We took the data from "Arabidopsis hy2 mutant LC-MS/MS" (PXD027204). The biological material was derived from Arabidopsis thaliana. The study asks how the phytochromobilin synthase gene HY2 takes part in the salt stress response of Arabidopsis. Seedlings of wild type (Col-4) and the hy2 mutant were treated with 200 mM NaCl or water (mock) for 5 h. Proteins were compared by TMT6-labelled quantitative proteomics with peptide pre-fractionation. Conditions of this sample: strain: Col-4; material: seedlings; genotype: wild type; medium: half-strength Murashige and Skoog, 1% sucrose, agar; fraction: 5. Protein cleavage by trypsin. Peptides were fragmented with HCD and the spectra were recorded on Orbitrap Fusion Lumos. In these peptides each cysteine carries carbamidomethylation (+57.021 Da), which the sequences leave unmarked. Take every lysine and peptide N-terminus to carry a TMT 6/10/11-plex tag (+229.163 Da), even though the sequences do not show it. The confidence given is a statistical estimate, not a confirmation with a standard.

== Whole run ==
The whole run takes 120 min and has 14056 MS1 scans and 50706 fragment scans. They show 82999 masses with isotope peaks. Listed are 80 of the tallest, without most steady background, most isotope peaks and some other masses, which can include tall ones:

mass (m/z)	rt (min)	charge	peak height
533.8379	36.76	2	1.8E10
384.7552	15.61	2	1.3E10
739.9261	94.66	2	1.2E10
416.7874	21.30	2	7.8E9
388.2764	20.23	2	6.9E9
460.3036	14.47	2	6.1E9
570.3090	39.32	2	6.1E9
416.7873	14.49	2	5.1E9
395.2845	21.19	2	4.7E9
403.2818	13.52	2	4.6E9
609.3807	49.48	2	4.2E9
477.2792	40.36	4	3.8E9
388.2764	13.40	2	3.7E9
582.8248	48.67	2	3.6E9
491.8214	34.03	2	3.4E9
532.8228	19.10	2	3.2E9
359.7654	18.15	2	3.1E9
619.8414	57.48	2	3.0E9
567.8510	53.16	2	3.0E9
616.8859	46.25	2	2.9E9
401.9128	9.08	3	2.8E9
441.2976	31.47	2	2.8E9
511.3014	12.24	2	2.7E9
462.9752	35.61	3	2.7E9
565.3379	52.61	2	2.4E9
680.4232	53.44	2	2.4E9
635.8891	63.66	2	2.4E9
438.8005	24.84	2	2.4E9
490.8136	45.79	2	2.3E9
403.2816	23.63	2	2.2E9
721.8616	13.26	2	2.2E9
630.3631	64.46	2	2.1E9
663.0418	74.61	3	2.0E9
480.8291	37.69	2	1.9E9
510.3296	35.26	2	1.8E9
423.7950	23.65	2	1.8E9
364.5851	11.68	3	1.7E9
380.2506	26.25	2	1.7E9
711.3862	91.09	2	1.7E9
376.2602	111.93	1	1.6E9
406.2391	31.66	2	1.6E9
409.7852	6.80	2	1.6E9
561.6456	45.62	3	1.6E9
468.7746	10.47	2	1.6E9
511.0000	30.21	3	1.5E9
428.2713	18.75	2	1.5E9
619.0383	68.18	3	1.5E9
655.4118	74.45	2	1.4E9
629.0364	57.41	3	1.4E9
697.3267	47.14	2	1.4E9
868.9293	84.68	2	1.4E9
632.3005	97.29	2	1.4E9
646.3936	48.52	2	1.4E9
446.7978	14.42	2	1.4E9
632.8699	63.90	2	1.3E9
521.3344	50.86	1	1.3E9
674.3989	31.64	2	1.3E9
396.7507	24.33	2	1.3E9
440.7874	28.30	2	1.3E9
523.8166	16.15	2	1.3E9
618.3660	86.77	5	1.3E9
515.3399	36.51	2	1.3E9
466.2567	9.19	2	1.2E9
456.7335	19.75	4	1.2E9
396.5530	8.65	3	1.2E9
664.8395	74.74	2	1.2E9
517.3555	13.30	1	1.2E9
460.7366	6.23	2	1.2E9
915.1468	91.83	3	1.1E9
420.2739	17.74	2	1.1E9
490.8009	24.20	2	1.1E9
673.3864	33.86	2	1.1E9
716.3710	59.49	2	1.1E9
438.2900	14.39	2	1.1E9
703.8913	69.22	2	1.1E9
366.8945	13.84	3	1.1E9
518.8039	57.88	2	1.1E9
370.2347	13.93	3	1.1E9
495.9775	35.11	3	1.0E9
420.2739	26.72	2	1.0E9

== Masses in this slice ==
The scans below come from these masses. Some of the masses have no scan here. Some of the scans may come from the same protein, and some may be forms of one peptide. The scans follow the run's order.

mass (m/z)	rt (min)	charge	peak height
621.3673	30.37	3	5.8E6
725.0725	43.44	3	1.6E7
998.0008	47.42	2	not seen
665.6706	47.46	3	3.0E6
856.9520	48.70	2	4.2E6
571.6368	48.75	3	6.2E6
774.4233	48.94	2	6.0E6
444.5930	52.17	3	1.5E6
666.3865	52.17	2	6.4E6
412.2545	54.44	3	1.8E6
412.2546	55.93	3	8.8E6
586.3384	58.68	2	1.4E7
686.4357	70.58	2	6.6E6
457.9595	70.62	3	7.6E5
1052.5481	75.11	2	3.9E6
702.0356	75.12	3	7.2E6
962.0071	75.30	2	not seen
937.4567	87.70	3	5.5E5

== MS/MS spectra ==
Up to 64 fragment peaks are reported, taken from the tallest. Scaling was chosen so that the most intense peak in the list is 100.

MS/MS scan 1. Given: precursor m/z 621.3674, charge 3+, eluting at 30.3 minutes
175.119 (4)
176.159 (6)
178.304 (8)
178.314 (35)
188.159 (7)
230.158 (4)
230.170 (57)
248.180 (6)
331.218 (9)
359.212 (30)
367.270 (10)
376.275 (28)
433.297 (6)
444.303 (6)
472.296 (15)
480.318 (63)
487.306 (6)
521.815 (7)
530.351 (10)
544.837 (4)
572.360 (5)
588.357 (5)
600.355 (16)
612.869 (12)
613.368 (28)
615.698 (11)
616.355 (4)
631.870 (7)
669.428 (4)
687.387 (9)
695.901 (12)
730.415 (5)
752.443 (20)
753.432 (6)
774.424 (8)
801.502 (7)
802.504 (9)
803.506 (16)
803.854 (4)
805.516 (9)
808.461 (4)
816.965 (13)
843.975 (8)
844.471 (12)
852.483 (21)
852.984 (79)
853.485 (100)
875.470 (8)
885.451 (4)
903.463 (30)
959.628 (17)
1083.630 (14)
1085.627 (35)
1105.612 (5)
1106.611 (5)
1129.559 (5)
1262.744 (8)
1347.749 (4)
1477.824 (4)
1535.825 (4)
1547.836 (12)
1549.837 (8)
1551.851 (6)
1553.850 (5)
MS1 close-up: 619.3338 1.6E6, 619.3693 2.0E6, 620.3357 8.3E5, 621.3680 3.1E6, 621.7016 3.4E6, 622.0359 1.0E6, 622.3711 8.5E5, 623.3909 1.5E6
Proposed peptide: ELQSSEPEKK
Est. probability: 99%
Other contenders: n/a
Source protein: Iron-sulfur assembly protein IscA-like 2, mitochondrial (At5g03905, Q8LCY2)
Fragment assignments:
y4(2+): 480.318
tag ion: 230.170
b6: 903.463
b1: 359.212
y1: 376.275
y9(2+): 752.443
y4: 959.628
b3: 600.355
b2: 472.296
y8(2+): 695.901
y2(2+): 367.270
b4: 687.387
a1: 331.218
y7: 1262.744
b5: 774.424
a6: 875.470
y7(2+): 631.870
a2: 444.303
y6(2+): 588.357
b8: 1129.559
a3: 572.360
b6-H2O: 885.451
y5(2+): 544.837

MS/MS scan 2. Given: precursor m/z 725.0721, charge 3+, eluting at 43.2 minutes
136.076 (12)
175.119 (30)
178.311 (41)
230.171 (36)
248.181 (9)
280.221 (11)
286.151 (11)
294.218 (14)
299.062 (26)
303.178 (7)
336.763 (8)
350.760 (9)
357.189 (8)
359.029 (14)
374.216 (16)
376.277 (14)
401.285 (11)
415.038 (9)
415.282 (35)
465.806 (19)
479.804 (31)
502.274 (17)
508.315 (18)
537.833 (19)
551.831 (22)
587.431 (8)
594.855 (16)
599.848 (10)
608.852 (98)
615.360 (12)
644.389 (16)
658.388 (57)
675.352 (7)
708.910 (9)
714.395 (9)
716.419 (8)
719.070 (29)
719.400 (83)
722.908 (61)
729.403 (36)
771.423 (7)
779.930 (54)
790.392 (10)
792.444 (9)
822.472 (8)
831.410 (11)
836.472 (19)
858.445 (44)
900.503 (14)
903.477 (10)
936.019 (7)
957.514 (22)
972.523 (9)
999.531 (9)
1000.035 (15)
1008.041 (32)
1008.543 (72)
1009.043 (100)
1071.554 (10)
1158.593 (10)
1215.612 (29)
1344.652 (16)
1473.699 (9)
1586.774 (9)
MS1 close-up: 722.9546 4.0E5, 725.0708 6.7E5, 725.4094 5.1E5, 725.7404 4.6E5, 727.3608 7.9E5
Proposed peptide: KLEEGSNVENLQAQR
Est. probability: 99%
Other contenders: n/a
Source protein: Protein MAEA homolog (MAEA, Q9M2V9)
Fragment assignments:
b7(2+): 608.852
prec-NH3(3+): 719.400
b9(2+): 722.908
b8(2+): 658.388
b10(2+): 779.930
y7: 858.445
tag ion: 230.171
y6: 729.403
b3(2+): 415.282
b4(2+): 479.804
y1: 175.119
prec-H2O(3+): 719.070
y11: 1215.612
b6(2+): 551.831
y8: 957.514
b11(2+): 836.472
b5(2+): 508.315
y4: 502.274
y12: 1344.652
y3: 374.216
b12(2+): 900.503
b1(2+): 294.218
y5: 615.360
y2-NH3: 286.151
y9: 1071.554
b7-H2O(2+): 599.848
y10: 1158.593
y14: 1586.774
b2(2+): 350.760
y13: 1473.699
b9-NH3(2+): 714.395
b1: 587.431
y3-NH3: 357.189
b13(2+): 936.019
y2: 303.178
b10-NH3(2+): 771.423

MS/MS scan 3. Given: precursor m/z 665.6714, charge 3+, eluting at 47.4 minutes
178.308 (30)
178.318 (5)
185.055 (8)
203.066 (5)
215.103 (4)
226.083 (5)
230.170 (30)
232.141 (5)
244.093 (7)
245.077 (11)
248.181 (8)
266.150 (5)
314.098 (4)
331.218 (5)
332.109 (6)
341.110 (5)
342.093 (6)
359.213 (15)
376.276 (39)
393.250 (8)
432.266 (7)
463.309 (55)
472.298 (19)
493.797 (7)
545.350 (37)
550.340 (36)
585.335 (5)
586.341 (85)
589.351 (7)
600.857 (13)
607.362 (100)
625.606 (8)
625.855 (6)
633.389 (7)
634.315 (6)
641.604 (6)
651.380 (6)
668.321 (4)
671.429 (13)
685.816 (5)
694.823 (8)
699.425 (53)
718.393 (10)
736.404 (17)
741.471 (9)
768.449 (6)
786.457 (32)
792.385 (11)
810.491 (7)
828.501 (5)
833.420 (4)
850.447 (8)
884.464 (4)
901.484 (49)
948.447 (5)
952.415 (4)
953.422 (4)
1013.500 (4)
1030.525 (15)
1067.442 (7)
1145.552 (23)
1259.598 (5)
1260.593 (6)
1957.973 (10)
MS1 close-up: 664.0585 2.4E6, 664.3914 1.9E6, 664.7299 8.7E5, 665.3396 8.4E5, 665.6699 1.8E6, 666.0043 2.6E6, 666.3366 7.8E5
Proposed peptide: ELNISDEDNEGSSK
Est. probability: 99%
Other contenders: n/a
Source protein: J domain-containing protein (AN1_LOCUS26262, A0A654GCJ5)
Fragment assignments:
y4: 607.362
b3: 586.341
y2: 463.309
b4: 699.425
b6: 901.484
y1: 376.276
y3: 550.340
b5: 786.457
tag ion: 230.170
b8: 1145.552
b2: 472.298
y5: 736.404
b1: 359.213
b7: 1030.525
a4: 671.429
int(DE): 245.077
y5-H2O: 718.393
int(SD-H2O): 185.055
y6: 850.447
int(NE): 244.093
y4-H2O: 589.351
int(SDE): 332.109
b5-H2O: 768.449
b9 iso1: 1260.593
b9: 1259.598
int(NE-H2O): 226.083
a1: 331.218
int(SD): 203.066
y7-NH3: 948.447
y6-NH3: 833.420
b7-NH3: 1013.500
b6-NH3: 884.464
int(SDE-H2O): 314.098

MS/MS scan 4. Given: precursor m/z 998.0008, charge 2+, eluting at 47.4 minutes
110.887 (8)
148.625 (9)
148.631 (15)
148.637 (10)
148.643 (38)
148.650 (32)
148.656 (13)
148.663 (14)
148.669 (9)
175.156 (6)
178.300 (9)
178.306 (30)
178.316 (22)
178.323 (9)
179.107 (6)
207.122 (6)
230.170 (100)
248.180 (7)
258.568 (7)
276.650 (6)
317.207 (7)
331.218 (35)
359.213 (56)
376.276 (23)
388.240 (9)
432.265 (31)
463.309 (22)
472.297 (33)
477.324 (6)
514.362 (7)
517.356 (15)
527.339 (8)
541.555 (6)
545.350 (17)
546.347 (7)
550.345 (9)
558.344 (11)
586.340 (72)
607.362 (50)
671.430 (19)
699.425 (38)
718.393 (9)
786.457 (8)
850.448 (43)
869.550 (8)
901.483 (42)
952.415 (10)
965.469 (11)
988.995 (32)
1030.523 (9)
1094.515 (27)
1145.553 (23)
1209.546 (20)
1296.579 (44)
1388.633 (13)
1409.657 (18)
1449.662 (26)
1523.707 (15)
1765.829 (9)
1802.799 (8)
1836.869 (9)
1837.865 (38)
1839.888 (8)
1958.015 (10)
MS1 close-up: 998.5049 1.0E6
The same neutral mass as scan 3, at another charge and at about the same time. The peaks in common include scan 3's b6, b7, b8, y1, y2, y3, y4 and y6.
Proposed peptide: ELNISDEDNEGSSK
Est. probability: 99%
Other contenders: n/a
Source protein: J domain-containing protein (AN1_LOCUS26262, A0A654GCJ5)
Fragment assignments:
tag ion: 230.170
b3: 586.340
b1: 359.213
y4: 607.362
y10: 1296.579
y6: 850.448
b6: 901.483
b4: 699.425
a1: 331.218
b2: 472.297
prec-H2O(2+): 988.995
y8: 1094.515
b8: 1145.553
y1: 376.276
y2: 463.309
y9: 1209.546
a4: 671.430
y11: 1409.657
y12: 1523.707
b10: 1388.633
y7: 965.469
a3: 558.344
b7: 1030.523
y3: 550.345
y5-H2O: 718.393
b5: 786.457

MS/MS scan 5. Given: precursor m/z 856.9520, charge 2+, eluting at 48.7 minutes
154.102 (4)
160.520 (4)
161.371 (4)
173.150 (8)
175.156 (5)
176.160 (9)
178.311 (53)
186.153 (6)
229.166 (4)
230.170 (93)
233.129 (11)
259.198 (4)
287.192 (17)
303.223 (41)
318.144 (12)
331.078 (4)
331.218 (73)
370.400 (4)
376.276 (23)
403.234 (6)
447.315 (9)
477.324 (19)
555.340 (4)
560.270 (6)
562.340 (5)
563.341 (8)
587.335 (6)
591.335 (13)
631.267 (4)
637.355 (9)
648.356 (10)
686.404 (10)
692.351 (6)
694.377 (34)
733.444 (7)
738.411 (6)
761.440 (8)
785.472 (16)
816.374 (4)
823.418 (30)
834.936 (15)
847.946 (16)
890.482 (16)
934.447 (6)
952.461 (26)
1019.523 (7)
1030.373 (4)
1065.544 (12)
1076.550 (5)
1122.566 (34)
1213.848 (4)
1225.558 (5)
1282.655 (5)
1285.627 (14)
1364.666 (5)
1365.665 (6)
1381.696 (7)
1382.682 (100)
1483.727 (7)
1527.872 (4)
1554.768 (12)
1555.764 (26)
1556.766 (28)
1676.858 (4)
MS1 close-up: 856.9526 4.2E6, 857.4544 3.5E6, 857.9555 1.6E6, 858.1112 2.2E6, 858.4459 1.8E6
Proposed peptide: TPYGLEEGCTK
Est. probability: 99%
Other contenders: n/a
Source protein: Protein MAEA homolog (MAEA, Q9M2V9)
Fragment assignments:
y10: 1382.682
tag ion: 230.170
b1: 331.218
a1: 303.223
y8: 1122.566
y4: 694.377
y5: 823.418
y6: 952.461
y1: 376.276
y2: 477.324
b6: 890.482
prec-H2O(2+): 847.946
y9: 1285.627
b3: 591.335
int(PYG): 318.144
y7: 1065.544
b4: 648.356
y3: 637.355
b5: 761.440
a3: 563.341
b7: 1019.523
a5: 733.444
int(PYGLE): 560.270
y10-NH3: 1365.665
y6-H2O: 934.447
y10-H2O: 1364.666
b8: 1076.550

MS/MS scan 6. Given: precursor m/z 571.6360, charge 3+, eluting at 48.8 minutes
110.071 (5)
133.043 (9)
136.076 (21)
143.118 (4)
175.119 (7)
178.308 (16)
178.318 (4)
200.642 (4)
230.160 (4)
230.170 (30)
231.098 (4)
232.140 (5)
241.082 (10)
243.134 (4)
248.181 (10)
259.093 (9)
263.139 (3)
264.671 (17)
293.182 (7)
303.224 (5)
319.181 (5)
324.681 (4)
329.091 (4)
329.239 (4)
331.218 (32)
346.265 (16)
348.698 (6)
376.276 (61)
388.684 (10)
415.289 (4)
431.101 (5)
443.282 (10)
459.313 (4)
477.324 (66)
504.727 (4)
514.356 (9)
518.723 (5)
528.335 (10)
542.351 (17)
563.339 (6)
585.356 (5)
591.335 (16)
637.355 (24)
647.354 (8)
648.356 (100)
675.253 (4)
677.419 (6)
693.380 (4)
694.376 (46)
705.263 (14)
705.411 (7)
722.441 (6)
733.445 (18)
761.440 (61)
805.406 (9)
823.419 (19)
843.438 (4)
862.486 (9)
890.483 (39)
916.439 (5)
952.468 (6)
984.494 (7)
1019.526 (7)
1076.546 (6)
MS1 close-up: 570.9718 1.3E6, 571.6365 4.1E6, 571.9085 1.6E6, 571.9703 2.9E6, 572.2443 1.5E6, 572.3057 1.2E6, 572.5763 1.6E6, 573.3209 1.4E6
Same neutral mass as scan 5, in a different charge state and at about the same time. Shared peaks include that scan's b7, b8, y1, y2, y3, y4, y5 and y6.
Proposed peptide: TPYGLEEGCTK
Est. probability: 99%
Other contenders: n/a
Source protein: Protein MAEA homolog (MAEA, Q9M2V9)
Fragment assignments:
b4: 648.356
y2: 477.324
b5: 761.440
y1: 376.276
y4: 694.376
b6: 890.483
b1: 331.218
tag ion: 230.170
y3: 637.355
imm Y: 136.076
y5: 823.419
a5: 733.445
b3: 591.335
int(EE-H2O): 241.082
int(EE): 259.093
imm C(cam): 133.043
a6: 862.486
y5-H2O: 805.406
b7: 1019.526
b8: 1076.546
y6: 952.468
a3: 563.339
a1: 303.224
y3(2+): 319.181
int(EE-CO): 231.098
y2-H2O: 459.313
int(LE): 243.134
y2-H2O(2+): 230.160

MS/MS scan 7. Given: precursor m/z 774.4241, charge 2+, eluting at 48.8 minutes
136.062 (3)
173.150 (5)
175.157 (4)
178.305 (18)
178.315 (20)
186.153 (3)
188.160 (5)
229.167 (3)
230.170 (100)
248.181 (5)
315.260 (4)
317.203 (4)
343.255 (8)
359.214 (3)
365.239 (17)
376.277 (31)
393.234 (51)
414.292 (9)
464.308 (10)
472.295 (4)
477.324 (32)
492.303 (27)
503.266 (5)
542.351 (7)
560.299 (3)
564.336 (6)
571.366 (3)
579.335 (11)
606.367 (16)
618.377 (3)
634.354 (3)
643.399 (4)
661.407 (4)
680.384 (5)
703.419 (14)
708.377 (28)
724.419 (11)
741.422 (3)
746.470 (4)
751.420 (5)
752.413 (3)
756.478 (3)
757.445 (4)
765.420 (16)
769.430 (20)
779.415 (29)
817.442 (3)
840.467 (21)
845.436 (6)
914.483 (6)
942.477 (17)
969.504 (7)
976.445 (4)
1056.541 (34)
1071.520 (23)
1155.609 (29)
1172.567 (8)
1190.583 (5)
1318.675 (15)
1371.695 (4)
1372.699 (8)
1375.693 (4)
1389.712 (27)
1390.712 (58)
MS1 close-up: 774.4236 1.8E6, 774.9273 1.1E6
Proposed peptide: YVSEAYETK
Est. probability: 99%
Other contenders: n/a
Source protein: Protein STRICTOSIDINE SYNTHASE-LIKE 8 (SSL8, Q9M1J7)
Fragment assignments:
tag ion: 230.170
b1: 393.234
y7: 1056.541
y2: 477.324
y1: 376.277
b5: 779.415
y8: 1155.609
b4: 708.377
b2: 492.303
b7: 1071.520
y5: 840.467
y4: 769.430
a1: 365.239
b6: 942.477
y3: 606.367
prec-H2O(2+): 765.420
b3: 579.335
a2: 464.308
b8: 1172.567
y6: 969.504
a6: 914.483
y4-H2O: 751.420
a4: 680.384

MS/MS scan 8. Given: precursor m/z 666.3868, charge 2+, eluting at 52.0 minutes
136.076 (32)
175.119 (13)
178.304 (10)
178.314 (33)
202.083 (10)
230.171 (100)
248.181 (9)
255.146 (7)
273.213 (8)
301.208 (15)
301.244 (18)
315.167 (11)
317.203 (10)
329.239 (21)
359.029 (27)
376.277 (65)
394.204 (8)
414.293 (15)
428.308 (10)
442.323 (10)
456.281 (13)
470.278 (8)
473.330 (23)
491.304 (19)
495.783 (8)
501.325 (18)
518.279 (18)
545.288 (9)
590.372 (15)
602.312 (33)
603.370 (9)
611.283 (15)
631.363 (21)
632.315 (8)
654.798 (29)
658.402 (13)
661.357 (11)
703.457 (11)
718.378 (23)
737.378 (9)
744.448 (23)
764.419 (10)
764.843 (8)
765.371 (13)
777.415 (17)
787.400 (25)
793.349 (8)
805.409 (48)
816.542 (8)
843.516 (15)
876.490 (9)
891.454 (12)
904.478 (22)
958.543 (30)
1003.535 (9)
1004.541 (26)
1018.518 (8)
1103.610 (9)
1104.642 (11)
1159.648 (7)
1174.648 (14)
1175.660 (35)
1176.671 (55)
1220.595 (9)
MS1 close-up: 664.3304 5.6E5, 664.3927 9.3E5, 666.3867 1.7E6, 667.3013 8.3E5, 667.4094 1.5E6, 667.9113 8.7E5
Proposed peptide: VIAFSQQGPR
Est. probability: 90%
Other contenders: n/a
Source protein: AT-hook motif nuclear-localized protein 9 (AHL9, O80834)
Fragment assignments:
tag ion: 230.171
b1: 329.239
a1: 301.244
y1: 175.119
b2: 442.323
y9: 1003.535
y2-NH3: 255.146

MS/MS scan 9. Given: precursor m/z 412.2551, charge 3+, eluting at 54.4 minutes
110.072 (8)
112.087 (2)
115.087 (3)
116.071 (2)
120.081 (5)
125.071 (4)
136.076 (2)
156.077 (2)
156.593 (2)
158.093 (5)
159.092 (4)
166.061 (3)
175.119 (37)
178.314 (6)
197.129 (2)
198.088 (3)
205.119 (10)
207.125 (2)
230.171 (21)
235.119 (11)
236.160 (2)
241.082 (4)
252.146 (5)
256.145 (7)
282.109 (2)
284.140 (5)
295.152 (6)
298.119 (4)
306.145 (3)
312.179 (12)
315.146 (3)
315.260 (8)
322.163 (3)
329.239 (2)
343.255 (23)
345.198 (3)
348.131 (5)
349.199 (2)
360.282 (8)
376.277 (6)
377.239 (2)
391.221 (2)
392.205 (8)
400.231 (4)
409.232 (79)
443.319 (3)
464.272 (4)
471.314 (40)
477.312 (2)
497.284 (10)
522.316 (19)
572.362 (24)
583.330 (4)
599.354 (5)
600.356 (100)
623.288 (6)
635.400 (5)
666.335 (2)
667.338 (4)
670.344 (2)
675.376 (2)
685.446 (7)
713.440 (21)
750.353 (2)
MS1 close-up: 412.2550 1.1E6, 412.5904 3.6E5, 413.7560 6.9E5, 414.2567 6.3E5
Proposed peptide: IQEILPHR
Est. probability: 99%
Other contenders: n/a
Source protein: 3-hydroxyacyl-[acyl-carrier-protein] dehydratase (At5g10160, Q9LX13)
Fragment assignments:
b3: 600.356
y3: 409.232
b2: 471.314
y1: 175.119
a3: 572.362
b1: 343.255
tag ion: 230.171
b4: 713.440
y4: 522.316
y2: 312.179
int(PH): 235.119
y3(2+): 205.119
y3-NH3: 392.205
a1: 315.260
imm H: 110.072
a4: 685.446
y2-NH3: 295.152
y1-NH3: 158.093
y5: 635.400
b3-NH3: 583.330
a2: 443.319
y3-H2O: 391.221
int(PH-CO): 207.125
y2(2+): 156.593
imm R-NH3: 112.087

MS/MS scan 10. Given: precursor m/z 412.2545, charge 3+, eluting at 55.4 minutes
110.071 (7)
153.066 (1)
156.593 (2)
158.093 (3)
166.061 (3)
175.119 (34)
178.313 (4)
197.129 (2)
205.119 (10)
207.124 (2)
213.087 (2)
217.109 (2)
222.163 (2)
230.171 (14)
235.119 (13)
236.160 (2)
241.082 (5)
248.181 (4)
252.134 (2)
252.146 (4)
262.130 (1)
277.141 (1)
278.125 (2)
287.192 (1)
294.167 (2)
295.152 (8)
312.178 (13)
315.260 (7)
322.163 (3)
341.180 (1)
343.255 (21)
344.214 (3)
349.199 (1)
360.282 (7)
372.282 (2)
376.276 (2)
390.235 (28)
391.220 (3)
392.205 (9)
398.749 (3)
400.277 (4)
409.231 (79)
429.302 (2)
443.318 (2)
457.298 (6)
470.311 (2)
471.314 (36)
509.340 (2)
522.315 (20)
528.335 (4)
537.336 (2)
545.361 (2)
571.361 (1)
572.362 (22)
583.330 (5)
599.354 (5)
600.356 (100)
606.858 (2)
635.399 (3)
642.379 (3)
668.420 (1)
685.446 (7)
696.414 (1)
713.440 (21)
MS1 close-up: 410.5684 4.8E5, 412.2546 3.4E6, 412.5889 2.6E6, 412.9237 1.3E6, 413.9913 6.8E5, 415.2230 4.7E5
The same precursor as scan 9. Recurring here: that scan's b4, y1, y2, y2(2+), y3, y3(2+), y4 and y5.
Proposed peptide: IQEILPHR
Est. probability: 99%
Other contenders: n/a
Source protein: 3-hydroxyacyl-[acyl-carrier-protein] dehydratase (At5g10160, Q9LX13)
Fragment assignments:
b3: 600.356
y3: 409.231
b2: 471.314
y1: 175.119
a3: 572.362
b4: 713.440
b1: 343.255
y4: 522.315
tag ion: 230.171
y2: 312.178
int(PH): 235.119
y3(2+): 205.119
y3-NH3: 392.205
y2-NH3: 295.152
imm H: 110.071
a1: 315.260
a4: 685.446
b3-NH3: 583.330
y5: 635.399
y3-H2O: 391.220
y1-NH3: 158.093
a2: 443.318
int(PH-CO): 207.124
y2-H2O: 294.167
y2(2+): 156.593
b4-NH3: 696.414

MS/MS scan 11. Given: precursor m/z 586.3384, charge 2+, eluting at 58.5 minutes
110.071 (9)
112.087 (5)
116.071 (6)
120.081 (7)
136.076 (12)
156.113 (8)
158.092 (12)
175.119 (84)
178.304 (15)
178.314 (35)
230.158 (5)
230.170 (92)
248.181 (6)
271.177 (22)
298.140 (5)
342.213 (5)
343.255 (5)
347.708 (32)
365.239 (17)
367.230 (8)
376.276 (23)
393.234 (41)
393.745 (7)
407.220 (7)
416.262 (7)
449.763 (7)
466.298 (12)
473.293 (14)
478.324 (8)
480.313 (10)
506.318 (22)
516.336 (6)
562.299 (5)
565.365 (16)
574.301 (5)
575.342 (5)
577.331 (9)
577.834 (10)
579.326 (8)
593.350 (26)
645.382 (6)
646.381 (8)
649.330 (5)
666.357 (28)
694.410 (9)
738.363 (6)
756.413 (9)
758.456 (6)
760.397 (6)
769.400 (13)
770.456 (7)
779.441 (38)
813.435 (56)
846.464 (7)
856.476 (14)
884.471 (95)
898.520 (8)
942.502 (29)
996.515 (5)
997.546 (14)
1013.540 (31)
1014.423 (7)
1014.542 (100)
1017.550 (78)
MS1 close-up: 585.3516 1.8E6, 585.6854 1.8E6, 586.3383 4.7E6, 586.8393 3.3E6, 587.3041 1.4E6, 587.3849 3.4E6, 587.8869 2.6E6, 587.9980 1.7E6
Proposed peptide: YISYGALR
Est. probability: 99%
Other contenders: n/a
Source protein: Protein RALF-like 19 (RALFL19, Q6NME6) (or a close relative)
Fragment assignments:
b6: 884.471
tag ion: 230.170
y1: 175.119
b5: 813.435
b1: 393.234
y7: 779.441
y6: 666.357
b3: 593.350
b2: 506.318
y2-NH3: 271.177
a1: 365.239
a6: 856.476
y1-NH3: 158.092
imm Y: 136.076
prec-H2O(2+) iso1: 577.834
prec-H2O(2+): 577.331
b4: 756.413
a2: 478.324
y5: 579.326
y4: 416.262
b3-H2O: 575.342
imm R-NH3: 112.087
y6-NH3: 649.330
y5-NH3: 562.299
y3-NH3: 342.213

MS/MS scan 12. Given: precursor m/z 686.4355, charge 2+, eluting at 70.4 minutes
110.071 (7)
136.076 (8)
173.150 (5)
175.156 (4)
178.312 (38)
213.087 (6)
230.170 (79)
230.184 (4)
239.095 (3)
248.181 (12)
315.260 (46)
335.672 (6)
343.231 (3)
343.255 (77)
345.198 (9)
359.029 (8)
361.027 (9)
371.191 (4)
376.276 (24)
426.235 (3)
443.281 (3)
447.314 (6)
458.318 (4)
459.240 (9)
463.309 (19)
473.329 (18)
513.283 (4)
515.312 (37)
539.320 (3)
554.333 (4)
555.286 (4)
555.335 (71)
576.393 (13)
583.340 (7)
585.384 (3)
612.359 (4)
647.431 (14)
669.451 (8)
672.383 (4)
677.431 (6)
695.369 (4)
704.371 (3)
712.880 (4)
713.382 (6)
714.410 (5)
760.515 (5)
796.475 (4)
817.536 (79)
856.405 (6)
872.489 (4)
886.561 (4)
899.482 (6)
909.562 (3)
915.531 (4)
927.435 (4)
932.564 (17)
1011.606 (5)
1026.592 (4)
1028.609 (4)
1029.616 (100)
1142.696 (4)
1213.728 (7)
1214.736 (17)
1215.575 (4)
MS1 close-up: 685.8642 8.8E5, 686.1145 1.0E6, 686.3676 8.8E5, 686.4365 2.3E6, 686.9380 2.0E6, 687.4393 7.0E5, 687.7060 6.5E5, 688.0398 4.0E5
Proposed peptide: LPN[Deamidated]GLALSK
Est. probability: 99%
Other contenders: n/a
Source protein: Protein STRICTOSIDINE SYNTHASE-LIKE 8 (SSL8, Q9M1J7)
Fragment assignments:
y8: 1029.616
y6: 817.536
tag ion: 230.170
b1: 343.255
b3: 555.335
a1: 315.260
y8(2+): 515.312
y1: 376.276
y2: 463.309
y7: 932.564
y4: 647.431
y3: 576.393
int(PN[Deamidated]): 213.087
prec-H2O(2+): 677.431
y5: 760.515
y8-H2O: 1011.606
b6: 796.475
b4: 612.359
y7-NH3: 915.531
b7: 909.562

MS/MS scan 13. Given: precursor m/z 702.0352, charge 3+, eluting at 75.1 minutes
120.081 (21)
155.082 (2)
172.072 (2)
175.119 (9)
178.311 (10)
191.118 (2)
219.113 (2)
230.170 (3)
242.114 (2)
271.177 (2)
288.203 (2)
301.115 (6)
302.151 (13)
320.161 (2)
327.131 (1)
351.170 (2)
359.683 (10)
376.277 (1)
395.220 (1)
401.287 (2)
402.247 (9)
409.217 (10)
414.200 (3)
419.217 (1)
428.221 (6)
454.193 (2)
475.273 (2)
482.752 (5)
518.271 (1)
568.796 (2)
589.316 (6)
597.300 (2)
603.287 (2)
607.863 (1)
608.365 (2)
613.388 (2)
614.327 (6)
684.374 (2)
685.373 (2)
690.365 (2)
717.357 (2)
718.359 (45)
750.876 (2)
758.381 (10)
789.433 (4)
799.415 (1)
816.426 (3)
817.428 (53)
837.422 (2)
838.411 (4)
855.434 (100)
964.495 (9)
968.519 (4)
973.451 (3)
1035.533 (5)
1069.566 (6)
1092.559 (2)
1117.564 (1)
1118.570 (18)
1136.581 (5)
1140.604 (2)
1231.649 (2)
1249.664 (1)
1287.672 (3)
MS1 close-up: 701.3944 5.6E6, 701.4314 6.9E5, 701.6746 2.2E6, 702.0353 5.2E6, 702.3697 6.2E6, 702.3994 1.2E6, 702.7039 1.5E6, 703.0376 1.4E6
Proposed peptide: SGTNEVFATLPGSPDNIR
Est. probability: 99%
Other contenders: n/a
Source protein: Protein STRICTOSIDINE SYNTHASE-LIKE 8 (SSL8, Q9M1J7)
Fragment assignments:
y8: 855.434
b6: 817.428
b5: 718.359
imm F: 120.081
b9-H2O: 1118.570
int(FAT-H2O): 302.151
y7: 758.381
b7: 964.495
y3: 402.247
y1: 175.119
b4: 589.316
y8(2+): 428.221
y10: 1069.566
y5: 614.327
b8: 1035.533
b9: 1136.581
y9: 968.519
a6: 789.433
y8-NH3: 838.411
y12: 1287.672
tag ion: 230.170
y11: 1140.604
a5: 690.365
int(PG): 155.082
int(PGS): 242.114
b3: 475.273
int(FA): 219.113
y8-H2O: 837.422
y5-NH3: 597.300
b10-H2O: 1231.649
y2: 288.203
int(FAT): 320.161
int(FA-CO): 191.118
y2-NH3: 271.177
int(PGSPD): 454.193
b6-H2O: 799.415
y8-H2O(2+): 419.217
b10: 1249.664
int(PDN): 327.131

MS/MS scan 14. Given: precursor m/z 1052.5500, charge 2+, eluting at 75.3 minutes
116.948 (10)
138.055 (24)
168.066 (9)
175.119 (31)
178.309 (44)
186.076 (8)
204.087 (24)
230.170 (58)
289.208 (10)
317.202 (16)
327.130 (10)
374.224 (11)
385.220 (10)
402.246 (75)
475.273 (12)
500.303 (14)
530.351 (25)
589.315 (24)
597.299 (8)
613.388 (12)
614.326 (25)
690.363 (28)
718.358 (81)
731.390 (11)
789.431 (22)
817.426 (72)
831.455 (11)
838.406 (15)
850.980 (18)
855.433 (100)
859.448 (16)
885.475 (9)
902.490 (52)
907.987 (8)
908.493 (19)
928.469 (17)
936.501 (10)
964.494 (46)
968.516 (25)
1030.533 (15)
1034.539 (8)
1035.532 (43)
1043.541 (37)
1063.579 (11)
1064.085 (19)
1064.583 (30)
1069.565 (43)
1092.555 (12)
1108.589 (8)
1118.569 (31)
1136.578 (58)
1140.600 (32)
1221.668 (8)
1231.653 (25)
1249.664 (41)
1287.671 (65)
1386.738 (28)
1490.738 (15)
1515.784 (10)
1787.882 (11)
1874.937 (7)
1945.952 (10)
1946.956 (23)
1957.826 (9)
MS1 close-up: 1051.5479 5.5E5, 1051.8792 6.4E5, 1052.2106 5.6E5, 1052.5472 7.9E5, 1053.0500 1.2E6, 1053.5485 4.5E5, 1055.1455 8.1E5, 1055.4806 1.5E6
Same neutral mass as scan 13, at another charge and at about the same time. Shared peaks include that scan's y1, y3, y5, y8, y9, y10, y11 and y12.
Proposed peptide: SGTNEVFATLPGSPDNIR
Est. probability: 99%
Other contenders: n/a
Source protein: Protein STRICTOSIDINE SYNTHASE-LIKE 8 (SSL8, Q9M1J7)
Fragment assignments:
y8: 855.433
b5: 718.358
y3: 402.246
b6: 817.426
y12: 1287.671
b9: 1136.578
tag ion: 230.170
b7: 964.494
b8: 1035.532
y10: 1069.565
b10: 1249.664
prec-H2O(2+): 1043.541
y11: 1140.600
b9-H2O: 1118.569
y1: 175.119
a5: 690.363
y13: 1386.738
b10-H2O: 1231.653
y9: 968.516
y5: 614.326
b4: 589.315
a6: 789.431
b1: 317.202
y8-NH3: 838.406
b3: 475.273
y17: 1787.882
b2: 374.224
a7: 936.501
int(PDN): 327.130
a1: 289.208
y14: 1515.784
y3-NH3: 385.220
a9: 1108.589
y5-NH3: 597.299
a10: 1221.668

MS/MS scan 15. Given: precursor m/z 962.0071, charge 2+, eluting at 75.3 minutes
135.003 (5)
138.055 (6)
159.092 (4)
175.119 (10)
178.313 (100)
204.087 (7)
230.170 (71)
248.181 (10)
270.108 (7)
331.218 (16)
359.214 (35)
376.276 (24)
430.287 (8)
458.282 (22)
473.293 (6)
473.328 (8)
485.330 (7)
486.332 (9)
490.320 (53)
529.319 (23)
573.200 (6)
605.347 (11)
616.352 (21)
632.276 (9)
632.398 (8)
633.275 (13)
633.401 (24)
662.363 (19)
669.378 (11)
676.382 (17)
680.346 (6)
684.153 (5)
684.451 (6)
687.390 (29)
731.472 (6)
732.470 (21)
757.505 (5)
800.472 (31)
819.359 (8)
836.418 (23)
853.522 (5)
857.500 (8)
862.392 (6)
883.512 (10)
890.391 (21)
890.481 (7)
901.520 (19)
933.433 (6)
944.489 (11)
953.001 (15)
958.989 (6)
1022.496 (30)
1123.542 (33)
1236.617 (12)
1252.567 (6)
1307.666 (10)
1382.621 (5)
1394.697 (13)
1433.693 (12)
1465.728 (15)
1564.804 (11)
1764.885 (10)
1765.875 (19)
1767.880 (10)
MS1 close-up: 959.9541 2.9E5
Proposed peptide: EVASALTWCADNK
Est. probability: 99%
Other contenders: n/a
Source protein: Protein MAEA homolog (MAEA, Q9M2V9)
Fragment assignments:
tag ion: 230.170
y2: 490.320
b1: 359.214
y7: 1123.542
b6: 800.472
y6: 1022.496
b5: 687.390
y1: 376.276
y5: 836.418
b3: 529.319
b2: 458.282
b4: 616.352
b7: 901.520
y4: 676.382
a1: 331.218
prec-H2O(2+): 953.001
y11: 1465.728
y10: 1394.697
b11: 1433.693
y8: 1236.617
b5-H2O: 669.378
y3: 605.347
y12: 1564.804
b7-H2O: 883.512
y9: 1307.666
a2: 430.287
y2-NH3: 473.293
imm W: 159.092

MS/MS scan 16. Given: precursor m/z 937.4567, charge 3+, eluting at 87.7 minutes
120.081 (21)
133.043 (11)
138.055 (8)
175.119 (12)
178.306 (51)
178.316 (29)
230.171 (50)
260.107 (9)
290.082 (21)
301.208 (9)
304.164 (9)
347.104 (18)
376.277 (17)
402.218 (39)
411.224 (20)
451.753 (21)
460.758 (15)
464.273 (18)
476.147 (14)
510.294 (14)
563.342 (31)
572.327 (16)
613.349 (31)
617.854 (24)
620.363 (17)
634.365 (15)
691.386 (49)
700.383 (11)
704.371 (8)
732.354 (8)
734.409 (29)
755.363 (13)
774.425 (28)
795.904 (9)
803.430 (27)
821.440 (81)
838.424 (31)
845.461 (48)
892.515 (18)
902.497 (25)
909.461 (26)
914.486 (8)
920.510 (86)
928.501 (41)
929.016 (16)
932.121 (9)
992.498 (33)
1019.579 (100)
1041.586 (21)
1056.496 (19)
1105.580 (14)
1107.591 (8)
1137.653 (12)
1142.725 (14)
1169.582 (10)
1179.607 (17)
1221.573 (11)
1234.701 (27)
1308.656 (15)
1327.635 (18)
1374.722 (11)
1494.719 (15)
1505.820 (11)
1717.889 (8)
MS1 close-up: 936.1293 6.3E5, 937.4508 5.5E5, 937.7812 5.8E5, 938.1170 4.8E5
Proposed peptide: AYVGNSVVCEGEFLM[Oxidation]AM[Oxidation]GKEE
Est. probability: 99%
Other contenders: n/a
Source protein: 3-hydroxyacyl-[acyl-carrier-protein] dehydratase (At5g10160, Q9LX13)
Fragment assignments:
b8: 1019.579
b7: 920.510
b6: 821.440
tag ion: 230.171
y4: 691.386
y6-CH4SO: 845.461
y7-CH4SO: 992.498
y5: 838.424
b3: 563.342
b5: 734.409
y5-CH4SO: 774.425
b6-H2O: 803.430
y6: 909.461
b7-H2O: 902.497
int(CE): 290.082
imm F: 120.081
y7: 1056.496
int(CEG): 347.104
a7: 892.515
b2: 464.273
b9: 1179.607
b4: 620.363
y3: 634.365
b10: 1308.656
b12: 1494.719
int(CEGE): 476.147
y8-CH4SO: 1105.580
imm C(cam): 133.043
y8: 1169.582
int(VC): 260.107
b1: 301.208

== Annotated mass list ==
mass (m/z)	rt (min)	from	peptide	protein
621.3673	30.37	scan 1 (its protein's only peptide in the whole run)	ELQSSEPEKK	At5g03905 (rests on one peptide)
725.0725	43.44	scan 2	KLEEGSNVENLQAQR	MAEA
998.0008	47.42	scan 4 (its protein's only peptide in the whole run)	ELNISDEDNEGSSK	J domain-containing protein (A0A654GCJ5) (rests on one peptide)
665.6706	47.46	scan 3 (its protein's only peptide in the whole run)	ELNISDEDNEGSSK	J domain-containing protein (A0A654GCJ5) (rests on one peptide)
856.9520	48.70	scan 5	TPYGLEEGCTK	MAEA
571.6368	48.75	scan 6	TPYGLEEGCTK	MAEA
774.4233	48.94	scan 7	YVSEAYETK	SSL8
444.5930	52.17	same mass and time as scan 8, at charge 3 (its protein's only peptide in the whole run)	VIAFSQQGPR	AHL9 (rests on one peptide)
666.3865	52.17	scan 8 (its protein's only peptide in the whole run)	VIAFSQQGPR	AHL9 (rests on one peptide)
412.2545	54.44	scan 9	IQEILPHR	3-hydroxyacyl-[acyl-carrier-protein] dehydratase (Q9LX13)
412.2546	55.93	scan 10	IQEILPHR	3-hydroxyacyl-[acyl-carrier-protein] dehydratase (Q9LX13)
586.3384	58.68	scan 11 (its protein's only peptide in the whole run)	YISYGALR	RALFL19 (or a close relative) (rests on one peptide)
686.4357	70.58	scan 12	LPN[Deamidated]GLALSK	SSL8
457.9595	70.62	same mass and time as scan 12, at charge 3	LPN[Deamidated]GLALSK	SSL8
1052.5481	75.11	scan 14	SGTNEVFATLPGSPDNIR	SSL8
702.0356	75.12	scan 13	SGTNEVFATLPGSPDNIR	SSL8
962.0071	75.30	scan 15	EVASALTWCADNK	MAEA
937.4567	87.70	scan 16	AYVGNSVVCEGEFLM[Oxidation]AM[Oxidation]GKEE	3-hydroxyacyl-[acyl-carrier-protein] dehydratase (Q9LX13)

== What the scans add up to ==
- Scans 2, 5, 6 and 15: 3 peptides of Protein MAEA homolog (MAEA, Q9M2V9). These scans cover residues 107-121, 194-206 and 322-332 of its 418 residues.
- Scans 7, 12, 13 and 14: 3 peptides of Protein STRICTOSIDINE SYNTHASE-LIKE 8 (SSL8, Q9M1J7). These scans cover residues 215-223, 248-265 and 343-351 of its 376 residues.
- Scans 9, 10 and 16: 2 peptides of 3-hydroxyacyl-[acyl-carrier-protein] dehydratase (At5g10160, Q9LX13). These scans cover residues 80-87 and 199-219 of its 219 residues.